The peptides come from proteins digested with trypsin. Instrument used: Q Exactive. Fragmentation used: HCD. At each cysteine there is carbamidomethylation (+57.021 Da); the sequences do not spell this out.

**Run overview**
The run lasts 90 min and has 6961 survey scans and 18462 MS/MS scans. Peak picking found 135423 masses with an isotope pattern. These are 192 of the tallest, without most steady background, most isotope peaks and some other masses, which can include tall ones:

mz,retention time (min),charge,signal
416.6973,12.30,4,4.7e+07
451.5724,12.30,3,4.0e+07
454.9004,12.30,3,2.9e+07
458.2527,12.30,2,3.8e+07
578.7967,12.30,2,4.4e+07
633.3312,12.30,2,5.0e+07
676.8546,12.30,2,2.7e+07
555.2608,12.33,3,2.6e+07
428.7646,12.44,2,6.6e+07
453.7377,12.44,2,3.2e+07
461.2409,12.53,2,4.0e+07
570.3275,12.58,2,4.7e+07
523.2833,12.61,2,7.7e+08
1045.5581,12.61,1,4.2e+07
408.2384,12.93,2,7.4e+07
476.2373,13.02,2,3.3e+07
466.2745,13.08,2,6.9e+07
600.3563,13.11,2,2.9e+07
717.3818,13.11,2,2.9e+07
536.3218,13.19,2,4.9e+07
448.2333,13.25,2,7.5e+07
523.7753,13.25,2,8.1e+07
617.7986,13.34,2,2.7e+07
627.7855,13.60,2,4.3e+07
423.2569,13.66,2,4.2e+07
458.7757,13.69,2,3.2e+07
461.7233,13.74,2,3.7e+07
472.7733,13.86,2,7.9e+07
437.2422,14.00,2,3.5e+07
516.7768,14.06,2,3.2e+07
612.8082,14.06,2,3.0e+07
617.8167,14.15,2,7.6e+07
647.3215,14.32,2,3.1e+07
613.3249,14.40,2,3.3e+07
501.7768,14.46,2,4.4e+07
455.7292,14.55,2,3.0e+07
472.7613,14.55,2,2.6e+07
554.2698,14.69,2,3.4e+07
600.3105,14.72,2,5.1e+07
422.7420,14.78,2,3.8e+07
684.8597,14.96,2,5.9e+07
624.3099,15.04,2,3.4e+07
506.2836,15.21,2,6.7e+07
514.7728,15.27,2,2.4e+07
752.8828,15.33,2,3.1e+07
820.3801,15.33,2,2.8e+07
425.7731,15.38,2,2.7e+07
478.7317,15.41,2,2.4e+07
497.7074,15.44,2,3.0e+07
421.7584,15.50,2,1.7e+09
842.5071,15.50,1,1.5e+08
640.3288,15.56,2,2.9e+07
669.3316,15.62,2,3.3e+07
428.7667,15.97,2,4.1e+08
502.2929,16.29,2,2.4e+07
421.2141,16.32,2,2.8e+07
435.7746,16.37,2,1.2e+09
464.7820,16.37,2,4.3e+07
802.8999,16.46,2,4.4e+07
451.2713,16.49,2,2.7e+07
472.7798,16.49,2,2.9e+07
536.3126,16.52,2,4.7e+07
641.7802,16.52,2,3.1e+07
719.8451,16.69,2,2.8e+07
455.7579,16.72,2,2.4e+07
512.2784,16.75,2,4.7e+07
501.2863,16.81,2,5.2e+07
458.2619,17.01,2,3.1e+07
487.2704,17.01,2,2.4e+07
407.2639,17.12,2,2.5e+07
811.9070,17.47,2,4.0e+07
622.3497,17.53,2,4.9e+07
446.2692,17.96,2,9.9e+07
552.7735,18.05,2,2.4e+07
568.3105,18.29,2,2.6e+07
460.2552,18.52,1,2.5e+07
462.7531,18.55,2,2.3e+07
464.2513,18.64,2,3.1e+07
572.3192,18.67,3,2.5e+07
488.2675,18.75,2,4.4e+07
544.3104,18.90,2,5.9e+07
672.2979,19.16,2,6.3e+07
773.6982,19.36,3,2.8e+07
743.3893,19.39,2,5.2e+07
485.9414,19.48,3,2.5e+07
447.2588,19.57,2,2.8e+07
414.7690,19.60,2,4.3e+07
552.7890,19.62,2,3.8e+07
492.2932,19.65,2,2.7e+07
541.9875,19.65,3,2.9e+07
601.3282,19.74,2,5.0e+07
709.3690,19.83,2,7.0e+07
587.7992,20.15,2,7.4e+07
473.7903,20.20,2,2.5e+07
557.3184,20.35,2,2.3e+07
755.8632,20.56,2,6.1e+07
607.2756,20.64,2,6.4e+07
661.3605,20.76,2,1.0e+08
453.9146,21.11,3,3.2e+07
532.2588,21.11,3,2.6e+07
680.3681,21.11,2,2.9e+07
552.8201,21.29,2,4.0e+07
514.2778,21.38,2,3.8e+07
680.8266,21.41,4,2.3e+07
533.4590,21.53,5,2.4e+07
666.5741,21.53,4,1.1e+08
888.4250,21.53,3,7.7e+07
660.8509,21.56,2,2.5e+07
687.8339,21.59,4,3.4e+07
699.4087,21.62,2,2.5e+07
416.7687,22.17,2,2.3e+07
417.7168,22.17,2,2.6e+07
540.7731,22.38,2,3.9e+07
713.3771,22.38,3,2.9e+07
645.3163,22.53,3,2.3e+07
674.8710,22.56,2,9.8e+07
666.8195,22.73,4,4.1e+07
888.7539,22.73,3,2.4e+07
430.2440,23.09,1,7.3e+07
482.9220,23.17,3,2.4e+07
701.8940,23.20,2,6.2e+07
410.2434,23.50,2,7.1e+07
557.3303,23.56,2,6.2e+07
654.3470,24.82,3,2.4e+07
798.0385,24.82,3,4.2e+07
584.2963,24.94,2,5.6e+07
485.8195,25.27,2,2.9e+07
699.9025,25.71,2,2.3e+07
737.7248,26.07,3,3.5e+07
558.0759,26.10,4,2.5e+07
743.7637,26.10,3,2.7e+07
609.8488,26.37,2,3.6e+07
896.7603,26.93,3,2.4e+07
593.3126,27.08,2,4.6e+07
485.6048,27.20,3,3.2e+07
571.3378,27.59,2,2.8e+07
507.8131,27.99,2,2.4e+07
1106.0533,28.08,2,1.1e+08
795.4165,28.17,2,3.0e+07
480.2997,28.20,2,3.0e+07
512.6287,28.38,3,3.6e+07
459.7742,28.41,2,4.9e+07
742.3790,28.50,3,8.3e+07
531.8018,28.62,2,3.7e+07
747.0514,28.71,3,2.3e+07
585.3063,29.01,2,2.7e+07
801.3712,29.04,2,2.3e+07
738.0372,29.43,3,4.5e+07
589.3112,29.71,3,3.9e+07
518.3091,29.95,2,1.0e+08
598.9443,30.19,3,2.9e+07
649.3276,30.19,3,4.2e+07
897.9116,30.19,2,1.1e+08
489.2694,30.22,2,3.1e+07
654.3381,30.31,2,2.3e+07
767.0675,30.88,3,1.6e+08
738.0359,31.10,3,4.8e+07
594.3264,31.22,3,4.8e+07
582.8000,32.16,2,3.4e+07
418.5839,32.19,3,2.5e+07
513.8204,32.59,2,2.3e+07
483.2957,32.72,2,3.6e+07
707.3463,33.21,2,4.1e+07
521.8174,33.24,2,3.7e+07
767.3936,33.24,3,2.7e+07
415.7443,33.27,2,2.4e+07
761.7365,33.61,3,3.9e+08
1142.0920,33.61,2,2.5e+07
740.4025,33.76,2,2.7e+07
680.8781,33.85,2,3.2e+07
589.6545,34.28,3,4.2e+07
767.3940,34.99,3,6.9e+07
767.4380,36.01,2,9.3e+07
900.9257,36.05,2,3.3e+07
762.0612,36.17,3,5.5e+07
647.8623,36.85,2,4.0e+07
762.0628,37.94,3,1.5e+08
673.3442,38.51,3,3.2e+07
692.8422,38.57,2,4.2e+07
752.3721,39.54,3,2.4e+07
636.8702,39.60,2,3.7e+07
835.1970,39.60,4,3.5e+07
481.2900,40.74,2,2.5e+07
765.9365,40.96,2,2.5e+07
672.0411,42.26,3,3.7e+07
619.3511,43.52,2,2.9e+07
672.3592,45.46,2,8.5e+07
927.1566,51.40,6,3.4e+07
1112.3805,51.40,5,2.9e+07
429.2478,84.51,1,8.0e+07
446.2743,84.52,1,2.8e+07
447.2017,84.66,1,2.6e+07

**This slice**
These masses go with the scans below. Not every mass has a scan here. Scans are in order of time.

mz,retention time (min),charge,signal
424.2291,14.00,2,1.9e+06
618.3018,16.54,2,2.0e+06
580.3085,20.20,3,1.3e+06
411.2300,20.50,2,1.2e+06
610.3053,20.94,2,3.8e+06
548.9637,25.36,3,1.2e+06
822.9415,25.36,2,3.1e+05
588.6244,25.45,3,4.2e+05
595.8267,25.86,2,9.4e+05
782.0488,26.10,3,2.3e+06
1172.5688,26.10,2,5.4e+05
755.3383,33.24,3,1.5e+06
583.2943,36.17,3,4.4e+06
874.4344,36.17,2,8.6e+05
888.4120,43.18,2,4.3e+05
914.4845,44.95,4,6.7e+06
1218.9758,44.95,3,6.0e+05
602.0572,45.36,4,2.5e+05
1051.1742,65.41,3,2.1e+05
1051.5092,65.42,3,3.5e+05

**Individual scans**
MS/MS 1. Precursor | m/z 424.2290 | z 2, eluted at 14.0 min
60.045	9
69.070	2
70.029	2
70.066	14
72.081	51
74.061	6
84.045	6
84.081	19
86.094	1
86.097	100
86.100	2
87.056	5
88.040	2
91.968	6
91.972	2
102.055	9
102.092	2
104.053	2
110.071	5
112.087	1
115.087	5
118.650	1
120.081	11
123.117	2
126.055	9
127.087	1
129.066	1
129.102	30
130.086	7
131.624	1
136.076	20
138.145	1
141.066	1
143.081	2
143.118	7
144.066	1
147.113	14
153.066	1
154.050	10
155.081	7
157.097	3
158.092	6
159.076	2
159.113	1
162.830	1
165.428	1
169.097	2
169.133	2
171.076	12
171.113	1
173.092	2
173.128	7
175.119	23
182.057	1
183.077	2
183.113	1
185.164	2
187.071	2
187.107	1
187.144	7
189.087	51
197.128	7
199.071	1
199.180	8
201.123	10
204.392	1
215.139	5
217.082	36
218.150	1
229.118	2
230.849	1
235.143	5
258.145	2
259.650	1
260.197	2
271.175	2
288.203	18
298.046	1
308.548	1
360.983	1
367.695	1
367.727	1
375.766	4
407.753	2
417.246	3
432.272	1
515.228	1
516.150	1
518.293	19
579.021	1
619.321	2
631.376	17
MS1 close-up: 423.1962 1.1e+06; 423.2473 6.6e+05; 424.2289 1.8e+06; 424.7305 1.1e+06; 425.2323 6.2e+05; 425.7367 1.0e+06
Fragment annotation: none made
Peptide: unknown

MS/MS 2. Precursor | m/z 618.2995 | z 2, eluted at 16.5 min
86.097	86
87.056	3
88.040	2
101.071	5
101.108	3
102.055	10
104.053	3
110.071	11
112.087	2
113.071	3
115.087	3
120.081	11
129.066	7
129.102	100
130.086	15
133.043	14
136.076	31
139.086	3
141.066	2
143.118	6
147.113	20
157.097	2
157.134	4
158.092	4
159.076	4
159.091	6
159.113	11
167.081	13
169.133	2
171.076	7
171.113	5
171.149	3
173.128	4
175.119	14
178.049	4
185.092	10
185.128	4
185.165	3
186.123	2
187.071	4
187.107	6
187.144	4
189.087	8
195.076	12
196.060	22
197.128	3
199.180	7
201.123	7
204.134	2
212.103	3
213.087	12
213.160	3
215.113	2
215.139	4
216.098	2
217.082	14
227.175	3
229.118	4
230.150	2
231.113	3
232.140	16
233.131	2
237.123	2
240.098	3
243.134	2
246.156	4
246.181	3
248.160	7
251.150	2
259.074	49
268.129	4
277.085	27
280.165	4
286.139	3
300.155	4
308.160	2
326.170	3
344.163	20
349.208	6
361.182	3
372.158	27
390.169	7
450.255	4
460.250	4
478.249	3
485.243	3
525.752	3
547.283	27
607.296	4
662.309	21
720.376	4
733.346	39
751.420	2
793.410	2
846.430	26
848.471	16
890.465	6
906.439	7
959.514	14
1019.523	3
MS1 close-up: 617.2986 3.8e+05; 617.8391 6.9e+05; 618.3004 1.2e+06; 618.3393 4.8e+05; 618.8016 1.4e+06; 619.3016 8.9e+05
Fragment annotation:
m/z 86.097: imm. L/I
m/z 259.074: b2-H2O
m/z 733.346: y7
m/z 277.085: b2
m/z 547.283: y5
m/z 372.158: b3-H2O
m/z 846.430: y8
m/z 662.309: y6
m/z 232.140: y2
m/z 959.514: y9
m/z 175.119: y1
m/z 213.087: b2-CH4SO
m/z 102.055: a1
m/z 390.169: b3
m/z 158.092: y1-NH3
m/z 300.155: internal-LAD
m/z 268.129: internal-VEG-H2O
m/z 460.250: y4
m/z 361.182: y3
m/z 485.243: b4-H2O
m/z 286.139: internal-VEG
m/z 104.053: imm. M
m/z 326.170: b3-CH4SO
m/z 112.087: imm. R-NH3
m/z 215.113: y2-NH3
m/z 88.040: imm. D
Peptide: EM[+15.9949]ILADSVEGR
How sure: near certain
Other contenders: none close

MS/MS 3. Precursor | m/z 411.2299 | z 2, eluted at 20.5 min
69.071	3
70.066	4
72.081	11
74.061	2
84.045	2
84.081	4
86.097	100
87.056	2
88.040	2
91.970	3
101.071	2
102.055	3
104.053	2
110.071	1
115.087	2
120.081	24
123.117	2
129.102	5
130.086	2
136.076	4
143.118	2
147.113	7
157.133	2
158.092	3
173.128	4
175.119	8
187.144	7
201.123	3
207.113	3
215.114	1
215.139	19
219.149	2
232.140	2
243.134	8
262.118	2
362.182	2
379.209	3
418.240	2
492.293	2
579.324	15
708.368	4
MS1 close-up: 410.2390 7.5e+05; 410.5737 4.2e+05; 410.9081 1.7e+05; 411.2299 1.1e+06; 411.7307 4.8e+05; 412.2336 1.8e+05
Fragment annotation:
m/z 86.097: imm. L/I
m/z 120.081: imm. F
m/z 215.139: a2
m/z 579.324: y5
m/z 243.134: b2
m/z 175.119: y1
m/z 708.368: y6
m/z 173.128: internal-SL-CO
m/z 102.055: imm. E
m/z 201.123: internal-SL
m/z 158.092: y1-NH3
m/z 379.209: y3
m/z 232.140: y2
m/z 84.045: imm. E-H2O
m/z 492.293: y4
m/z 362.182: y3-NH3
m/z 215.114: y2-NH3
Peptide: IESLFGR
How sure: very likely
Other contenders: none close

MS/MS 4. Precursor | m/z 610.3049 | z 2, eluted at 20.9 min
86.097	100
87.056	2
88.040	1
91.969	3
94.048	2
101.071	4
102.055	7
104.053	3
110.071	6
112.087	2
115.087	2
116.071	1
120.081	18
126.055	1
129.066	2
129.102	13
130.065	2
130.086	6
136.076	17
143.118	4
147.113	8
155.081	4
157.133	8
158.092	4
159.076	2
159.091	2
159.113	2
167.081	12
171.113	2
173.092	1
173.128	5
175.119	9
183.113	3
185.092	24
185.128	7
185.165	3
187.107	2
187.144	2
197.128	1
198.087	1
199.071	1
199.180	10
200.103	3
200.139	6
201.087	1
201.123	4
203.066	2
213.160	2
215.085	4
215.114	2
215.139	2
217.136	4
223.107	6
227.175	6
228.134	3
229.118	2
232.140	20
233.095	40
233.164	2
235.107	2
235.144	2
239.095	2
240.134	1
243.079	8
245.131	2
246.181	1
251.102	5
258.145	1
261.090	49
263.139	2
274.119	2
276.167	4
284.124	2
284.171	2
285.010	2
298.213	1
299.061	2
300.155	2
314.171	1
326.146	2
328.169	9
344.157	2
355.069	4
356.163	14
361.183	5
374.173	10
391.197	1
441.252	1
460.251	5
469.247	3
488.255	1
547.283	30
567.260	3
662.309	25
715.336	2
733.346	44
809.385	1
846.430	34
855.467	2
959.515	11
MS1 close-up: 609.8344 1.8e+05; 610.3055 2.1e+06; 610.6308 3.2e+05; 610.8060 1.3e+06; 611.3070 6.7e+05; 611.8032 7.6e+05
Against scan 2, this peptide measures about 15.99 Da lighter. The peaks in common include that scan's y2, y3, y4, y5, y6, y7, y8 and y9. Shifted by that mass: scan 2's b2 to 261.090, b3 to 374.173.
Fragment annotation:
m/z 86.097: imm. L/I
m/z 261.090: b2
m/z 733.346: y7
m/z 233.095: a2
m/z 846.430: y8
m/z 547.283: y5
m/z 662.309: y6
m/z 232.140: y2
m/z 356.163: b3-H2O
m/z 959.515: y9
m/z 199.180: internal-IL-CO
m/z 374.173: b3
m/z 175.119: y1
m/z 243.079: b2-H2O
m/z 157.133: internal-LA-CO
m/z 102.055: a1
m/z 185.128: internal-LA
m/z 227.175: internal-IL
m/z 361.183: y3
m/z 460.251: y4
m/z 217.136: internal-MI-CO
m/z 158.092: y1-NH3
m/z 201.123: internal-VE-CO
m/z 104.053: imm. M
m/z 469.247: b4-H2O
m/z 159.113: internal-SV-CO
m/z 187.107: internal-SV
m/z 112.087: imm. R-NH3
m/z 245.131: internal-MI
m/z 300.155: internal-LAD
m/z 344.157: y3-NH3
m/z 715.336: y7-H2O
m/z 229.118: internal-VE
m/z 203.066: internal-DS
m/z 215.114: y2-NH3
m/z 88.040: imm. D
m/z 298.213: internal-ILA
Peptide: EMILADSVEGR
How sure: near certain
Other contenders: none close

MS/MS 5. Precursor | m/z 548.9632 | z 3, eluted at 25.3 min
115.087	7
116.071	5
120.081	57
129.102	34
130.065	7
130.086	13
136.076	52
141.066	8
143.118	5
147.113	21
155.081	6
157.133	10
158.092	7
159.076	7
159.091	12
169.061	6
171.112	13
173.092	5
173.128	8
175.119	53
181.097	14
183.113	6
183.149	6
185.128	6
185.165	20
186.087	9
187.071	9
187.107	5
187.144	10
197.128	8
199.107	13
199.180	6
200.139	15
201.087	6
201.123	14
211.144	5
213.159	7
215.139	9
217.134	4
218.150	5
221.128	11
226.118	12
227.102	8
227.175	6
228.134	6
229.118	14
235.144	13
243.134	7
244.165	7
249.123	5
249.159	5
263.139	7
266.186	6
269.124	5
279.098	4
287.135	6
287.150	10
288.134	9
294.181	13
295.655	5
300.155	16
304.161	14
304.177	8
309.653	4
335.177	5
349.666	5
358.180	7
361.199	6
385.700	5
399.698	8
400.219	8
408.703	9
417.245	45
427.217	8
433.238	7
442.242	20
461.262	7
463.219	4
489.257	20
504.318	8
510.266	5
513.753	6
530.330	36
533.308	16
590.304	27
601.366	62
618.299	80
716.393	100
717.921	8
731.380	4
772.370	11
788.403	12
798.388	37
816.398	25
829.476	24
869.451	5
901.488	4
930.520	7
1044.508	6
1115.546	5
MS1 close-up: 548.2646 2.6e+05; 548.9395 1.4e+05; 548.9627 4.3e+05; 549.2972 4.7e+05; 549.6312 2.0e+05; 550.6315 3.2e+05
Fragment annotation:
m/z 716.393: y6
m/z 618.299: b5
m/z 601.366: y5
m/z 120.081: imm. F
m/z 175.119: y1
m/z 417.245: y3
m/z 798.388: b7-H2O
m/z 530.330: y4
m/z 590.304: a5
m/z 816.398: b7
m/z 829.476: y7
m/z 489.257: b4
m/z 300.155: internal-IDA
m/z 201.123: internal-ID-CO
m/z 304.161: y2
m/z 181.097: internal-PT-H2O
m/z 229.118: internal-ID
m/z 171.112: internal-PT-CO
m/z 199.107: internal-PT
m/z 788.403: a7
m/z 157.133: internal-AL-CO
m/z 187.144: internal-TI-CO
m/z 287.150: b2-NH3
m/z 215.139: internal-TI
m/z 186.087: internal-GQ
m/z 187.071: internal-DA
m/z 408.703: b7++
m/z 197.128: internal-TI-H2O
m/z 304.177: b2
m/z 427.217: internal-PTID
m/z 400.219: y3-NH3
m/z 227.102: internal-EP
m/z 399.698: b7-H2O++
m/z 930.520: y8
m/z 358.180: b6++
m/z 158.092: y1-NH3
m/z 159.076: internal-DA-CO
m/z 243.134: internal-LE
m/z 461.262: a4
m/z 361.199: b3
m/z 1044.508: b9
m/z 513.753: b9-H2O++
m/z 287.135: y2-NH3
m/z 227.175: internal-LL
m/z 199.180: internal-LL-CO
m/z 185.128: internal-AL
m/z 349.666: b6-NH3++
m/z 1115.546: b10
m/z 309.653: b5++
Peptide: FRGQEPTIDALLER
How sure: near certain
Other contenders: none close

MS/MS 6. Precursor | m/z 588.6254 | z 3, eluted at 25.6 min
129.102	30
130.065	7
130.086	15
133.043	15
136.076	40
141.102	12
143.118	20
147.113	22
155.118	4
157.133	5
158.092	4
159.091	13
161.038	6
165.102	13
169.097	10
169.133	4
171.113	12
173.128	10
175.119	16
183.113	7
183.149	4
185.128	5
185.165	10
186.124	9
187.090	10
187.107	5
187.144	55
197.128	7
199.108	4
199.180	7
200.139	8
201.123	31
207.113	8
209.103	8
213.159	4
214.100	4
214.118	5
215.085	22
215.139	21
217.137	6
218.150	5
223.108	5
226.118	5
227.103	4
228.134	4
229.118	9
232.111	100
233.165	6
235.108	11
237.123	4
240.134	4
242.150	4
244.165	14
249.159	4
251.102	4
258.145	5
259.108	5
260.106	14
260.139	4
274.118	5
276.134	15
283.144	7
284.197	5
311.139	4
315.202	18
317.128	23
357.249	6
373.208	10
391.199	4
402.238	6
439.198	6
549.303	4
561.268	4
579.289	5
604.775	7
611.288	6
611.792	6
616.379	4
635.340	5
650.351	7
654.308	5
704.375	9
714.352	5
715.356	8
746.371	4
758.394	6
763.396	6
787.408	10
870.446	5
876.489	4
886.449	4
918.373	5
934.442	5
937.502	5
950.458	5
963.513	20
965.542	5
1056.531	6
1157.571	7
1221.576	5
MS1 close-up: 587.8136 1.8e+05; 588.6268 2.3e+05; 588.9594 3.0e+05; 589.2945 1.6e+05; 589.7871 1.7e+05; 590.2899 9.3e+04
Fragment annotation:
m/z 232.111: a2
m/z 201.123: y2-NH3
m/z 129.102: y1-H2O
m/z 317.128: b3
m/z 147.113: y1
m/z 315.202: y3
m/z 133.043: a1
m/z 130.086: y1-NH3
m/z 260.106: b2
m/z 159.091: imm. W
m/z 787.408: y7
m/z 200.139: y2-H2O
m/z 650.351: y6
m/z 1157.571: y10-CH4SO
m/z 611.792: y10++ isotope
m/z 402.238: y4
m/z 1056.531: y9-CH4SO
m/z 611.288: y10++
m/z 579.289: y10-CH4SO++
m/z 218.150: y2
m/z 870.446: y8-CH4SO
m/z 934.442: y8
m/z 1221.576: y10
m/z 284.197: internal-GII
m/z 549.303: y5
Peptide: CVGIITWM[+15.9949]HTFSPAK
How sure: near certain
Other contenders: none close

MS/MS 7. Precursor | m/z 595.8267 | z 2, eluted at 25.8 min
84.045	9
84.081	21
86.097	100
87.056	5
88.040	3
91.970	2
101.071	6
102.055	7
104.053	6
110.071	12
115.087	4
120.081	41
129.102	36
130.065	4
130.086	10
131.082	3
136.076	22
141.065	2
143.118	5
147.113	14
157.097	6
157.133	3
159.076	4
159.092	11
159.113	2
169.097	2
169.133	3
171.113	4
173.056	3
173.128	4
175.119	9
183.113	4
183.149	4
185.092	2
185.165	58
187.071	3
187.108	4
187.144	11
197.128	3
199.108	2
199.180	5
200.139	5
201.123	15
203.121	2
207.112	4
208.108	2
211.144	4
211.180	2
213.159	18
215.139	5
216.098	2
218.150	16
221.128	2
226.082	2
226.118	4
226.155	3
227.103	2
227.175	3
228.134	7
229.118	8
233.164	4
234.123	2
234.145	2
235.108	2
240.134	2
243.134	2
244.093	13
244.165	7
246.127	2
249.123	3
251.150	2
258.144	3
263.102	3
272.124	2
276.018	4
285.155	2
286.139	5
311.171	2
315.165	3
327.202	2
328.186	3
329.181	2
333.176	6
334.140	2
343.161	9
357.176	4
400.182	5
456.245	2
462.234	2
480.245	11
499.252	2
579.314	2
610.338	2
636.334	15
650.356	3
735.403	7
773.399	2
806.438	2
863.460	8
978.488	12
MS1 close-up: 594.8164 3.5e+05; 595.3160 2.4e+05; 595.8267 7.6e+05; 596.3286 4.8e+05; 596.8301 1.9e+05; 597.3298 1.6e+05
Fragment annotation:
m/z 86.097: imm. L/I
m/z 185.165: a2
m/z 120.081: imm. F
m/z 129.102: y1-H2O
m/z 84.081: imm. K-NH3
m/z 213.159: b2
m/z 218.150: y2
m/z 636.334: y6
m/z 201.123: y2-NH3
m/z 147.113: y1
m/z 244.093: internal-DGA
m/z 978.488: y10
m/z 480.245: y4
m/z 130.086: y1-NH3
m/z 343.161: internal-DGAV
m/z 229.118: internal-LD
m/z 863.460: y9
m/z 735.403: y7
m/z 228.134: internal-GAV
m/z 333.176: y3
m/z 157.097: internal-VG
m/z 286.139: internal-LDG
m/z 143.118: internal-AV-CO
m/z 200.139: y2-H2O
m/z 171.113: internal-AV
m/z 357.176: internal-LDGA
m/z 159.076: internal-DA-CO
m/z 328.186: b3
m/z 173.056: internal-DG
m/z 88.040: imm. D
m/z 263.102: internal-FD
m/z 315.165: y3-H2O
m/z 187.071: internal-DA
m/z 235.108: internal-FD-CO
m/z 327.202: internal-AVGV
m/z 579.314: y5
m/z 456.245: b5
m/z 334.140: internal-FDA
m/z 285.155: internal-GAVG
m/z 806.438: y8
m/z 462.234: y4-H2O
Peptide: VLDGAVGVFDAK
How sure: near certain
Other contenders: none close

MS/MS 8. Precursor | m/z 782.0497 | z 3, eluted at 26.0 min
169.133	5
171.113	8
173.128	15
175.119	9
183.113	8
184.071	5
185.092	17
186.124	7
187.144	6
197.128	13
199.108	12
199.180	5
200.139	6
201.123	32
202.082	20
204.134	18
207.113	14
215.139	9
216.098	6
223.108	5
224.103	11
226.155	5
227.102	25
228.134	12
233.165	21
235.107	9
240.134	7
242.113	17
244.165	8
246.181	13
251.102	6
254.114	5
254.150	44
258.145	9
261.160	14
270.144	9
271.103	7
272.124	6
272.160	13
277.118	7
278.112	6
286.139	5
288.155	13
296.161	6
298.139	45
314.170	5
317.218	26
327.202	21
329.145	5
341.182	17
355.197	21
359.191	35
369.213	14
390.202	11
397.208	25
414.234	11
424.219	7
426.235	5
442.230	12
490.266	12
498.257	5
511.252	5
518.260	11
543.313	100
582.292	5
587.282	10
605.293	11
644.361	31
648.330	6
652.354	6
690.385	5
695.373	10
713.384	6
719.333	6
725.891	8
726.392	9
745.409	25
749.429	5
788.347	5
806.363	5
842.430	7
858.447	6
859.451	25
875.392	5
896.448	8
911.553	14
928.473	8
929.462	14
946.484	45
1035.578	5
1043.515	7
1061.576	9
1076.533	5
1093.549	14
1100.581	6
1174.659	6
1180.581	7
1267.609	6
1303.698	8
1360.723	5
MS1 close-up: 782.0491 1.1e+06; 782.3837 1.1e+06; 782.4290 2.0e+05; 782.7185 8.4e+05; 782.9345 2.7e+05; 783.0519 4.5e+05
Fragment annotation:
m/z 543.313: y5
m/z 946.484: y9
m/z 298.139: internal-PEA
m/z 254.150: b3-H2O
m/z 359.191: b4
m/z 644.361: y6
m/z 317.218: y3
m/z 397.208: internal-PEAV
m/z 745.409: y7
m/z 859.451: y8
m/z 355.197: internal-PSGL
m/z 341.182: b4-H2O
m/z 242.113: internal-PSG
m/z 929.462: y9-NH3
m/z 1093.549: y10
m/z 288.155: internal-SIS
m/z 246.181: y2
m/z 272.160: b3
m/z 518.260: internal-PSGLY
m/z 605.293: internal-PSGLYS
m/z 224.103: internal-PSG-H2O
m/z 695.373: b8-H2O
m/z 270.144: internal-SIS-H2O
m/z 258.145: internal-SGL
m/z 244.165: a3
m/z 928.473: y9-H2O
m/z 1180.581: y11
m/z 842.430: y8-NH3
m/z 240.134: internal-SGL-H2O
m/z 713.384: b8
m/z 1267.609: y12
m/z 272.124: internal-SPS
m/z 582.292: b7-H2O
m/z 1076.533: y10-NH3
m/z 329.145: internal-SPSG
m/z 254.114: internal-SPS-H2O
m/z 314.170: y6-NH3++
Peptide: ASISPSGLYSNSSFSNTTPEAVK
How sure: near certain
Other contenders: none close
Probable co-eluting peptide: IFEISQRPEFLGK [z=2] - y2 204.134, b2 261.160, b3 390.202, y6 690.385, y9 1061.576, y10 1174.659, y11 1303.698, b11 1360.723

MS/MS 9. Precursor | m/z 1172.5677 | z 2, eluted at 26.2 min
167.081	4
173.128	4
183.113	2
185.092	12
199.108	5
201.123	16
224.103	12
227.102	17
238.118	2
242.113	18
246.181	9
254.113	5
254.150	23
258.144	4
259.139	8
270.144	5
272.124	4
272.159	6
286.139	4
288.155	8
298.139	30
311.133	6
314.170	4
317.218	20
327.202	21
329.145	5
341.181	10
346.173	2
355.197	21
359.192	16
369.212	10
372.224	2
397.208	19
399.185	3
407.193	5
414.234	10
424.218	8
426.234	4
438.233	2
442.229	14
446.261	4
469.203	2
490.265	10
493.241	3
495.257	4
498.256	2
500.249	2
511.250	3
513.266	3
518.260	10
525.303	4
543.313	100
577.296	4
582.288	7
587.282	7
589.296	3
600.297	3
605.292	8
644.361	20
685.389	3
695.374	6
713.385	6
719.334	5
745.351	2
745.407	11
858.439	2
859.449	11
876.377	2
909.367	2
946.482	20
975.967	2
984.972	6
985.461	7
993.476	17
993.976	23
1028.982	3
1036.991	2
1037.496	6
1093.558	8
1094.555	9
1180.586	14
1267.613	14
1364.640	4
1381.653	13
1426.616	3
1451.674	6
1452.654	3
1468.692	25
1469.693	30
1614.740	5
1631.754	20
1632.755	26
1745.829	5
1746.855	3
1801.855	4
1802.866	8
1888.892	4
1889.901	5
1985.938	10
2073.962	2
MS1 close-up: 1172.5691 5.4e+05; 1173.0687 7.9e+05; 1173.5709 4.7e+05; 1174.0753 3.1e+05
The same neutral mass as scan 8, in a different charge state and at about the same time. Shared peaks include scan 8's y5, y6, y7, y8, y9, y10, y11 and y12.
Fragment annotation:
m/z 543.313: y5
m/z 1469.693: y14 isotope
m/z 298.139: internal-PEA
m/z 1632.755: y15 isotope
m/z 1468.692: y14
m/z 254.150: b3-H2O
m/z 993.976: y19++ isotope
m/z 355.197: internal-PSGL
m/z 946.482: y9
m/z 1631.754: y15
m/z 317.218: y3
m/z 644.361: y6
m/z 397.208: internal-PEAV
m/z 242.113: internal-PSG
m/z 227.102: internal-PE
m/z 993.476: y19++
m/z 359.192: b4
m/z 201.123: internal-SI
m/z 1267.613: y12
m/z 1180.586: y11
m/z 1381.653: y13
m/z 224.103: internal-PSG-H2O
m/z 185.092: internal-SP
m/z 859.449: y8
m/z 745.407: y7
m/z 518.260: internal-PSGLY
m/z 341.181: b4-H2O
m/z 1985.938: y19
m/z 246.181: y2
m/z 1094.555: y10 isotope
m/z 605.292: internal-PSGLYS
m/z 288.155: internal-SIS
m/z 1093.558: y10
m/z 582.288: b7-H2O
m/z 695.374: b8-H2O
m/z 272.159: b3
m/z 1451.674: y14-NH3
m/z 713.385: b8
m/z 1889.901: y18 isotope
m/z 329.145: internal-SPSG
m/z 199.108: internal-TP
m/z 254.113: internal-SPS-H2O
m/z 1614.740: y15-NH3
m/z 270.144: internal-SIS-H2O
m/z 167.081: internal-SP-H2O
m/z 173.128: internal-SI-CO
m/z 1888.892: y18
m/z 446.261: y4
m/z 258.144: internal-SGL
m/z 272.124: internal-SPS
m/z 525.303: y5-H2O
m/z 1364.640: y13-NH3
m/z 600.297: b7
m/z 399.185: internal-TPEA
m/z 685.389: a8
m/z 858.439: b9-H2O
m/z 438.233: b5-H2O
m/z 1036.991: y20++
m/z 183.113: internal-SI-H2O
Peptide: ASISPSGLYSNSSFSNTTPEAVK
How sure: near certain
Other contenders: none close

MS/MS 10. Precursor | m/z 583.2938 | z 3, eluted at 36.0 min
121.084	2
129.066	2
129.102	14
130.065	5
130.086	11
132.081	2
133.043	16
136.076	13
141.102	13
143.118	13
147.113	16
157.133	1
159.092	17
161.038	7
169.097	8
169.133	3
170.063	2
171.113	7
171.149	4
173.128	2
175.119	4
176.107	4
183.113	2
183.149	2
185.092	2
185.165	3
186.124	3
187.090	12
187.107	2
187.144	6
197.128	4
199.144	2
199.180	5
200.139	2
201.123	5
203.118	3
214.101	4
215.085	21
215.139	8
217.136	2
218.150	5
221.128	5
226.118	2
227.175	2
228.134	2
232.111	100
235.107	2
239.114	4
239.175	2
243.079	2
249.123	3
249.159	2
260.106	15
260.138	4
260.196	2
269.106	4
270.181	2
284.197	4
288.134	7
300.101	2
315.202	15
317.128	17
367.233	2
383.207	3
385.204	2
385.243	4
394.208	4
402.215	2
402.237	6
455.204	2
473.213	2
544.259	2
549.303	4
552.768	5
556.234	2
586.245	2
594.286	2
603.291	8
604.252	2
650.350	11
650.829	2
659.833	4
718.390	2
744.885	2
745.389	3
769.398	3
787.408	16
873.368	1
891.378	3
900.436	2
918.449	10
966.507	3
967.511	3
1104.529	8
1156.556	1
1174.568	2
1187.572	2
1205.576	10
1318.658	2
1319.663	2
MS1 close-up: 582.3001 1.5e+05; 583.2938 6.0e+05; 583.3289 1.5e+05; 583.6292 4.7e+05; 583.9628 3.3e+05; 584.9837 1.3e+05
Against scan 6, the neutral mass is about 15.99 Da lighter. Shared peaks include scan 6's b3, y1, y2, y3, y4, y5, y6 and y7. Shifted by that mass, divided by the ion's charge: that scan's y8 to 918.449, y10 to 1205.576, y10++ to 603.291.
Fragment annotation:
m/z 232.111: a2
m/z 317.128: b3
m/z 159.092: imm. W
m/z 133.043: a1
m/z 787.408: y7
m/z 147.113: y1
m/z 315.202: y3
m/z 260.106: b2
m/z 129.102: y1-H2O
m/z 143.118: internal-GI-CO
m/z 141.102: internal-PA-CO
m/z 650.350: y6
m/z 130.086: y1-NH3
m/z 918.449: y8
m/z 1205.576: y10
m/z 603.291: y10++
m/z 215.139: internal-IT
m/z 1104.529: y9
m/z 169.097: internal-PA
m/z 171.113: internal-GI
m/z 288.134: internal-TW
m/z 402.237: y4
m/z 187.144: internal-IT-CO
m/z 199.180: internal-II-CO
m/z 552.768: y9++
m/z 201.123: y2-NH3
m/z 218.150: y2
m/z 221.128: internal-TF-CO
m/z 284.197: internal-GII
m/z 549.303: y5
m/z 394.208: y7++
m/z 260.138: internal-TW-CO
m/z 197.128: internal-IT-H2O
m/z 659.833: y11++
m/z 385.243: internal-GIIT
m/z 239.114: internal-HT
m/z 269.106: internal-MH
m/z 769.398: y7-H2O
m/z 249.123: internal-TF
m/z 745.389: y13++ isotope
m/z 594.286: y10-H2O++
m/z 473.213: internal-HTFS
m/z 227.175: internal-II
m/z 650.829: y11-H2O++
m/z 1319.663: y11 isotope
m/z 270.181: internal-VGI
m/z 200.139: y2-H2O
m/z 1187.572: y10-H2O
m/z 1318.658: y11
m/z 544.259: y9-NH3++
m/z 744.885: y13++
m/z 385.204: y4-NH3
m/z 556.234: internal-TWMH
m/z 900.436: y8-H2O
m/z 185.092: internal-SP
m/z 235.107: internal-FS
Peptide: CVGIITWMHTFSPAK
How sure: near certain
Other contenders: none close

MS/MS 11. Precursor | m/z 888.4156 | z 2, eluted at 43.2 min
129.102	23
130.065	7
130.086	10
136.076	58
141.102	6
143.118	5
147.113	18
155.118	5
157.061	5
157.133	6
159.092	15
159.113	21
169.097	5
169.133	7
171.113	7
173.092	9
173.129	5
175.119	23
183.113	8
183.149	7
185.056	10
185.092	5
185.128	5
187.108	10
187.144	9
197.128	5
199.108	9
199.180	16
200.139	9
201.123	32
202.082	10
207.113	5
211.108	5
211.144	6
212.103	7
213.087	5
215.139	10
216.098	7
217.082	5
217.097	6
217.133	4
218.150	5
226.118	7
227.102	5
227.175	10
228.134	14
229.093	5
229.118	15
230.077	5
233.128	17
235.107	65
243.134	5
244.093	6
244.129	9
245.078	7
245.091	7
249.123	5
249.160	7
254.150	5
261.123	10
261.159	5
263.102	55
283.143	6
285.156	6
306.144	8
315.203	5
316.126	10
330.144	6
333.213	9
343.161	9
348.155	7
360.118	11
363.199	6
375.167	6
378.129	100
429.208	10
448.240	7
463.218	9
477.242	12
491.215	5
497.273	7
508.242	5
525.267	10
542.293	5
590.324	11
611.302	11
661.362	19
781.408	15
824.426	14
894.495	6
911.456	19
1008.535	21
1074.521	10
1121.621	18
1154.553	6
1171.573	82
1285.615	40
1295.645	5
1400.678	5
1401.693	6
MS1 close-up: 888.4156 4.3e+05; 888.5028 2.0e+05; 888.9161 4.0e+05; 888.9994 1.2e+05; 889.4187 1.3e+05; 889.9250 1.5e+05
Fragment annotation:
m/z 378.129: b3
m/z 1171.573: y10
m/z 235.107: a2
m/z 136.076: imm. Y
m/z 263.102: b2
m/z 1285.615: y11
m/z 201.123: internal-DI-CO
m/z 175.119: y1
m/z 661.362: y6
m/z 911.456: y8
m/z 233.128: internal-PY-CO
m/z 229.118: internal-DI
m/z 824.426: y7
m/z 228.134: internal-IN
m/z 477.242: y4
m/z 360.118: b3-H2O
m/z 590.324: y5
m/z 261.123: internal-PY
m/z 1074.521: y9
m/z 343.161: internal-DIN
m/z 463.218: a4
m/z 200.139: internal-IN-CO
m/z 245.091: b2-H2O
m/z 212.103: internal-NP
m/z 348.155: internal-PYS
m/z 216.098: internal-NT
m/z 330.144: internal-PYS-H2O
m/z 363.199: y3
m/z 375.167: internal-NPY
m/z 1154.553: y10-NH3
m/z 157.133: internal-AL-CO
m/z 185.128: internal-AL
m/z 491.215: b4
Peptide: DFDINPYSYALNTSR
How sure: near certain
Other contenders: none close

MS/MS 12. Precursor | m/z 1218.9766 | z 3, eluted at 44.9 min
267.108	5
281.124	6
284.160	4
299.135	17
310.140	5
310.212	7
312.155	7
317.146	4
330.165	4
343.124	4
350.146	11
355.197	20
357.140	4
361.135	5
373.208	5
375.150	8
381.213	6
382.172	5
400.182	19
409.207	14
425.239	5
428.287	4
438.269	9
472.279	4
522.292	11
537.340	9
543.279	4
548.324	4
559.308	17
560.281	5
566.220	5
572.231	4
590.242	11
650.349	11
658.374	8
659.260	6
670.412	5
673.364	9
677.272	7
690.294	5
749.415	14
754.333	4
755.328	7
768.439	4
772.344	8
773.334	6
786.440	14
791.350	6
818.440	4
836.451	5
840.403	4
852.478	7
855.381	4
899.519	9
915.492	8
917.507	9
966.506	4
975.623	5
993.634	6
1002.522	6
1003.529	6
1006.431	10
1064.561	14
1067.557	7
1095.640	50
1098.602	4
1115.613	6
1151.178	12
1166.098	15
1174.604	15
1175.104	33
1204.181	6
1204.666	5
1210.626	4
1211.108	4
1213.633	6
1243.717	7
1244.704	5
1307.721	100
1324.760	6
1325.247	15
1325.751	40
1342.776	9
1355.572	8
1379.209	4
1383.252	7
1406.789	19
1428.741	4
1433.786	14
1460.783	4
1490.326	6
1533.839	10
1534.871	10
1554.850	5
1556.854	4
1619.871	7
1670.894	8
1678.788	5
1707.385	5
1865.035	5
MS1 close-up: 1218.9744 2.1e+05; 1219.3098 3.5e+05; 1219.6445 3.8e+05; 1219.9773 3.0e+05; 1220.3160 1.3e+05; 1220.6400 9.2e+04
Fragment annotation:
m/z 1307.721: y12
m/z 1095.640: y10
m/z 1325.751: y24++ isotope
m/z 1175.104: b22++ isotope
m/z 355.197: y3-H2O
m/z 400.182: b4-H2O
m/z 1406.789: y13
m/z 299.135: b3-H2O
m/z 559.308: y5
m/z 1166.098: b22-NH3++
m/z 1174.604: b22++
m/z 1325.247: y24++
m/z 786.440: y7
m/z 409.207: internal-VPDP
m/z 522.292: internal-PDPVI
m/z 350.146: internal-PDH
m/z 650.349: internal-PDPVIQ
m/z 590.242: b6
m/z 1534.871: y14
m/z 1006.431: b10
m/z 438.269: internal-PVIQ
m/z 537.340: internal-PVIQV
m/z 673.364: internal-PDHPLI
m/z 899.519: y8
m/z 375.150: internal-TTGD
m/z 772.344: b8-H2O
m/z 658.374: y6
m/z 1355.572: b13
m/z 312.155: internal-VPD
m/z 677.272: b7
m/z 310.212: internal-PVI
m/z 773.334: b8-NH3
m/z 659.260: b7-H2O
m/z 310.140: internal-PDP
m/z 560.281: internal-PDHPL
m/z 425.239: internal-DPVI
m/z 361.135: internal-TGDS
m/z 373.208: y3
m/z 1678.788: b16
m/z 330.165: internal-LTD
m/z 572.231: b6-H2O
m/z 428.287: internal-SLKV
m/z 472.279: y4
m/z 548.324: y10++
m/z 317.146: b3
Peptide: NTTTGDSLTDPDHPLILESLKVPDPVIQVSVEPK
How sure: very likely
Other contenders: none close

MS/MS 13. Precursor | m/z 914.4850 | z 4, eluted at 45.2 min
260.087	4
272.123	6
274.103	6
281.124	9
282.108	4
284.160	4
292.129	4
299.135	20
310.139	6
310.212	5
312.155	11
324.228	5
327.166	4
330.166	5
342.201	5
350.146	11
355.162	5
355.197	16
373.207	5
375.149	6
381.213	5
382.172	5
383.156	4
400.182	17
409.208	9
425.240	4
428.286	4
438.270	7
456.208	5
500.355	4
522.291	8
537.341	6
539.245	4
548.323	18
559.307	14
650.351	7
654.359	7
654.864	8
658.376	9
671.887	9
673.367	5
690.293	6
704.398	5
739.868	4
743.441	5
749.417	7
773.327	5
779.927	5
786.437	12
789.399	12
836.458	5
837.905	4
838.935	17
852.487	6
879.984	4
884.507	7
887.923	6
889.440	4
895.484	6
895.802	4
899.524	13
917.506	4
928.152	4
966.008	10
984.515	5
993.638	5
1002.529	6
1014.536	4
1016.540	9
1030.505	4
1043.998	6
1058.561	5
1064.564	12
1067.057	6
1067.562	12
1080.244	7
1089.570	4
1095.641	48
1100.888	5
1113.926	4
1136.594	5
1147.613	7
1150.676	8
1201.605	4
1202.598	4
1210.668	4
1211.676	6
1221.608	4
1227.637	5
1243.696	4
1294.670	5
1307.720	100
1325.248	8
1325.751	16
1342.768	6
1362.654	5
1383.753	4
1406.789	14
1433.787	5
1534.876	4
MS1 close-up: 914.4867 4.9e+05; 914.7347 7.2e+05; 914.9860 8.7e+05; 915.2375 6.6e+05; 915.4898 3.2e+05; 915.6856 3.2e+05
The same neutral mass as scan 12, at another charge and at about the same time. Recurring here: that scan's y7, y8, y10, y10++, y12, y13, y14 and y24++.
Fragment annotation:
m/z 1307.720: y12
m/z 1095.641: y10
m/z 299.135: b3-H2O
m/z 548.323: y10++
m/z 400.182: b4-H2O
m/z 355.197: y3-H2O
m/z 1325.751: y24++ isotope
m/z 559.307: y5
m/z 1406.789: y13
m/z 899.524: y8
m/z 786.437: y7
m/z 312.155: internal-VPD
m/z 350.146: internal-PDH
m/z 658.376: y6
m/z 409.208: internal-VPDP
m/z 1150.676: y21++
m/z 1325.248: y24++
m/z 522.291: internal-PDPVI
m/z 654.864: y12++ isotope
m/z 650.351: internal-PDPVIQ
m/z 654.359: y12++
m/z 438.270: internal-PVIQ
m/z 375.149: internal-TTGD
m/z 537.341: internal-PVIQV
m/z 1211.676: y11 isotope
m/z 274.103: internal-TGD
m/z 887.923: b17-NH3++
m/z 310.139: internal-PDP
m/z 773.327: b8-NH3
m/z 373.207: y3
m/z 310.212: internal-PVI
m/z 324.228: internal-PLI
m/z 673.367: internal-PDHPLI
m/z 330.166: internal-LTD
m/z 425.240: internal-DPVI
m/z 1534.876: y14
m/z 260.087: internal-GDS
m/z 1210.668: y11
m/z 428.286: internal-SLKV
Peptide: NTTTGDSLTDPDHPLILESLKVPDPVIQVSVEPK
How sure: very likely
Other contenders: none close

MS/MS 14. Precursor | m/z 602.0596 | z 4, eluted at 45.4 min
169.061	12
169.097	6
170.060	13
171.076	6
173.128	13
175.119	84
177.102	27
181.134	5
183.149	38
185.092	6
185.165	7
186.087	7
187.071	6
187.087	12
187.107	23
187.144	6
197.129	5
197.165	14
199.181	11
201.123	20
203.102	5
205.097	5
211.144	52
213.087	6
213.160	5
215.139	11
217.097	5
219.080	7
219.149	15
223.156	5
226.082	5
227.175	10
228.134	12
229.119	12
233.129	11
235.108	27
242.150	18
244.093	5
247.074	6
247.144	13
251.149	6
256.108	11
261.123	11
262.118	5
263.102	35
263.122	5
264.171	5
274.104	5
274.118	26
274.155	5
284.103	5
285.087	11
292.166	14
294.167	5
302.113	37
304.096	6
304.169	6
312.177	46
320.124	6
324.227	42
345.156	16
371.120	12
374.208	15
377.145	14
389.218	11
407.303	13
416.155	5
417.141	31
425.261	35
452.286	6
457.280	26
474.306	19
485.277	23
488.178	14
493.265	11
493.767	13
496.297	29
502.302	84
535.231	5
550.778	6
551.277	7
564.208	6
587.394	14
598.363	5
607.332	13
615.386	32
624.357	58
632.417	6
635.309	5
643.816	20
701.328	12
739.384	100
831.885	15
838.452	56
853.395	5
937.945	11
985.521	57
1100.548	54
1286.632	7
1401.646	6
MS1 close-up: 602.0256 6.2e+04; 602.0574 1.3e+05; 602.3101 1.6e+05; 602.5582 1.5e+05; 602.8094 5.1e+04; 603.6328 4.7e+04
Fragment annotation:
m/z 739.384: y6
m/z 175.119: y1
m/z 502.302: b4
m/z 624.357: y5
m/z 985.521: y8
m/z 838.452: y7
m/z 1100.548: y9
m/z 211.144: internal-PI
m/z 312.177: y2
m/z 324.227: internal-PIL
m/z 183.149: internal-PI-CO
m/z 302.113: internal-DW
m/z 425.261: y3
m/z 263.102: internal-FD
m/z 615.386: b5
m/z 417.141: internal-DWD
m/z 496.297: y4
m/z 235.108: internal-FD-CO
m/z 177.102: internal-GF-CO
m/z 274.118: internal-DW-CO
m/z 485.277: b4-NH3
m/z 643.816: y10++
m/z 474.306: a4
m/z 242.150: internal-LQ
m/z 831.885: y14++
m/z 219.149: internal-FV-CO
m/z 374.208: internal-YPI
m/z 587.394: a5
m/z 292.166: b2
m/z 377.145: internal-GGFD
m/z 607.332: y5-NH3
m/z 493.767: y8++ isotope
m/z 247.144: internal-FV
m/z 701.328: y11++
m/z 233.129: internal-YP-CO
m/z 493.265: y8++
m/z 199.181: internal-IL-CO
m/z 261.123: internal-YP
m/z 389.218: b3
m/z 227.175: internal-IL
m/z 186.087: internal-QG
m/z 1286.632: y10
m/z 551.277: y9++ isotope
m/z 550.778: y9++
m/z 564.208: internal-FDWD
m/z 251.149: internal-LH
m/z 304.169: y5-NH3++
m/z 320.124: internal-GFD
m/z 452.286: internal-PILQ
m/z 1401.646: y11
m/z 264.171: a2
m/z 205.097: internal-GF
m/z 635.309: y16+++
m/z 598.363: b5-NH3
m/z 294.167: y2-H2O
m/z 274.155: b2-H2O
m/z 244.093: internal-DQ
m/z 223.156: internal-LH-CO
m/z 262.118: internal-GGF
Peptide: KYPILQGGFDWDFVDQALHR
How sure: near certain
Other contenders: none close

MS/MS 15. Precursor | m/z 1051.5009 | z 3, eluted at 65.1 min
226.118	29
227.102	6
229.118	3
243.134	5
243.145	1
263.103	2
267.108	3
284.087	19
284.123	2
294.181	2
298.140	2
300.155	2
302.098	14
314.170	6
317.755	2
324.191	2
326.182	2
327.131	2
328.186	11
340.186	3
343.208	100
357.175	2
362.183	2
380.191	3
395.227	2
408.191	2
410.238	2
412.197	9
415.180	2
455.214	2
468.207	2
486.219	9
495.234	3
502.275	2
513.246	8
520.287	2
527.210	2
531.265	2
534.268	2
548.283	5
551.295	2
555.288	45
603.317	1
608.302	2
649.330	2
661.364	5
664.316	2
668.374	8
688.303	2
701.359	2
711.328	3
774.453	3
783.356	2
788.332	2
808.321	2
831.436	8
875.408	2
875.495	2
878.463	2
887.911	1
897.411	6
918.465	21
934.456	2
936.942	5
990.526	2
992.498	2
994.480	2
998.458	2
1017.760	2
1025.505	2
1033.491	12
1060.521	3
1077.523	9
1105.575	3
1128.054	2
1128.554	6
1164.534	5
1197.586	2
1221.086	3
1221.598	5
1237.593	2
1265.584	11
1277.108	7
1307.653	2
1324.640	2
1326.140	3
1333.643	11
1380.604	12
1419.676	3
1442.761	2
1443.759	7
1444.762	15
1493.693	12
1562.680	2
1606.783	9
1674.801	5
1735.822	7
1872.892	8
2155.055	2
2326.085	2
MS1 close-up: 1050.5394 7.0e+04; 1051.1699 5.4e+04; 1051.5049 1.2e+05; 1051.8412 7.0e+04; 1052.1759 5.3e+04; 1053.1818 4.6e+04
Fragment annotation:
m/z 343.208: y3
m/z 555.288: y5
m/z 226.118: internal-PQ
m/z 918.465: y8
m/z 284.087: internal-EGD-H2O
m/z 302.098: internal-EGD
m/z 1493.693: y13
m/z 1033.491: y9
m/z 1380.604: y12
m/z 1333.643: y23++
m/z 1265.584: y11
m/z 1606.783: y14
m/z 486.219: b5
m/z 412.197: internal-PQW
m/z 1077.523: y19++
m/z 668.374: y6
m/z 1872.892: y16
m/z 513.246: internal-PQWT
m/z 831.436: y7
m/z 1735.822: y15
m/z 314.170: b3
m/z 897.411: b8
m/z 1128.554: y20++ isotope
m/z 548.283: internal-PAIHE
m/z 661.364: internal-PAIHEL
m/z 1164.534: y10
m/z 243.134: internal-LE
m/z 936.942: y16++
m/z 1221.086: y21++
m/z 711.328: b7
m/z 1419.676: y25++
m/z 229.118: internal-LD
m/z 380.191: internal-IHE
m/z 267.108: internal-HE
m/z 415.180: internal-LEGD
m/z 326.182: y3-NH3
m/z 994.480: b18++
m/z 1324.640: y23-H2O++
m/z 468.207: b5-H2O
m/z 1128.054: y20++
m/z 284.123: internal-DPA
m/z 362.183: internal-IHE-H2O
m/z 300.155: internal-LEG
m/z 998.458: b9
Peptide: ALEGDPQWTPAIHELLDTMDSYIPDPAR isolated at M+1
How sure: near certain
Other contenders: none close

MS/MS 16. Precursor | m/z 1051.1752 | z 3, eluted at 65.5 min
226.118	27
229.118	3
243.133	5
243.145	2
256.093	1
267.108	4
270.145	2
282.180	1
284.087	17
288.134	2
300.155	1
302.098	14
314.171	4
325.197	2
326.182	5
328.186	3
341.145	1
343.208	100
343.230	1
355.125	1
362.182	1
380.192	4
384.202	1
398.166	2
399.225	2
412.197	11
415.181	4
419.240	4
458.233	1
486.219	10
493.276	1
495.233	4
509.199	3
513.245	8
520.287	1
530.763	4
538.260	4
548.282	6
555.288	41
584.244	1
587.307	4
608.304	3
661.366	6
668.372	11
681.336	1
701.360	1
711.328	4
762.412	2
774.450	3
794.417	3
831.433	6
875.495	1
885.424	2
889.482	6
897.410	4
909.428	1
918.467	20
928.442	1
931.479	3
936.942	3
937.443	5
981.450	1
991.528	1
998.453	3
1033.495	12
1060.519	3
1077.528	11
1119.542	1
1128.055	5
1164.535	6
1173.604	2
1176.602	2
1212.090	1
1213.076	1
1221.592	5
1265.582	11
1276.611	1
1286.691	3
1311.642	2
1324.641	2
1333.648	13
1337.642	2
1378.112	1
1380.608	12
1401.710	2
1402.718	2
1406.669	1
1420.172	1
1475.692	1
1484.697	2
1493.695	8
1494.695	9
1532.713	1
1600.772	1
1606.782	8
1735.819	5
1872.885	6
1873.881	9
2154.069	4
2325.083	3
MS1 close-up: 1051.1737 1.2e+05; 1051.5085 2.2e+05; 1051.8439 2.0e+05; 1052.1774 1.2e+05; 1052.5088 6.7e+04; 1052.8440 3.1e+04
Fragment annotation:
m/z 343.208: y3
m/z 555.288: y5
m/z 226.118: internal-PQ
m/z 918.467: y8
m/z 284.087: internal-EGD-H2O
m/z 302.098: internal-EGD
m/z 1333.648: y23++
m/z 1033.495: y9
m/z 1380.608: y12
m/z 668.372: y6
m/z 1265.582: y11
m/z 1077.528: y19++
m/z 412.197: internal-PQW
m/z 486.219: b5
m/z 1494.695: y13 isotope
m/z 1873.881: y16 isotope
m/z 1493.695: y13
m/z 513.245: internal-PQWT
m/z 1606.782: y14
m/z 831.433: y7
m/z 548.282: internal-PAIHE
m/z 1164.535: y10
m/z 661.366: internal-PAIHEL
m/z 1872.885: y16
m/z 1128.055: y20++
m/z 326.182: y3-NH3
m/z 243.133: internal-LE
m/z 1735.819: y15
m/z 937.443: y16++ isotope
m/z 267.108: internal-HE
m/z 314.171: b3
m/z 711.328: b7
m/z 2154.069: y19
m/z 415.181: internal-LEGD
m/z 538.260: y5-NH3
m/z 419.240: internal-PAIH
m/z 897.410: b8
m/z 380.192: internal-IHE
m/z 936.942: y16++
m/z 998.453: b9
m/z 229.118: internal-LD
m/z 270.145: internal-TPA
m/z 325.197: y3-H2O
m/z 1324.641: y23-H2O++
m/z 398.166: internal-GDPQ
m/z 288.134: internal-WT
m/z 341.145: internal-DPQ
m/z 1276.611: y22-NH3++
m/z 1212.090: y21-H2O++
m/z 681.336: internal-PQWTPA
m/z 1119.542: y20-NH3++
m/z 458.233: y4
m/z 1475.692: y13-H2O
m/z 493.276: internal-IHEL
m/z 282.180: internal-PAI
m/z 300.155: internal-LEG
m/z 362.182: internal-IHE-H2O
Peptide: ALEGDPQWTPAIHELLDTMDSYIPDPAR
How sure: near certain
Other contenders: none close

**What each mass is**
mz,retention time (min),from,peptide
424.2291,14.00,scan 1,no label
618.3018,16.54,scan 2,EM[+15.9949]ILADSVEGR
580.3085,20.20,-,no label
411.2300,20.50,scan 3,IESLFGR
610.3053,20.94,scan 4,EMILADSVEGR
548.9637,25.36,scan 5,FRGQEPTIDALLER
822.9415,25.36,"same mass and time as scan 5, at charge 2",FRGQEPTIDALLER
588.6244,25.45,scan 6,CVGIITWM[+15.9949]HTFSPAK
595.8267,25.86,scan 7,VLDGAVGVFDAK
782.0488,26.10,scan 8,ASISPSGLYSNSSFSNTTPEAVK
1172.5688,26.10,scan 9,ASISPSGLYSNSSFSNTTPEAVK
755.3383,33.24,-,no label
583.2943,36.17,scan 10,CVGIITWMHTFSPAK
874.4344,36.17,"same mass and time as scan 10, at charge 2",CVGIITWMHTFSPAK
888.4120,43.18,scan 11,DFDINPYSYALNTSR
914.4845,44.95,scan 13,NTTTGDSLTDPDHPLILESLKVPDPVIQVSVEPK
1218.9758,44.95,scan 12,NTTTGDSLTDPDHPLILESLKVPDPVIQVSVEPK
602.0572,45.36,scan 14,KYPILQGGFDWDFVDQALHR
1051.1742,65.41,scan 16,ALEGDPQWTPAIHELLDTMDSYIPDPAR
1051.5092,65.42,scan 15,ALEGDPQWTPAIHELLDTMDSYIPDPAR isolated at M+1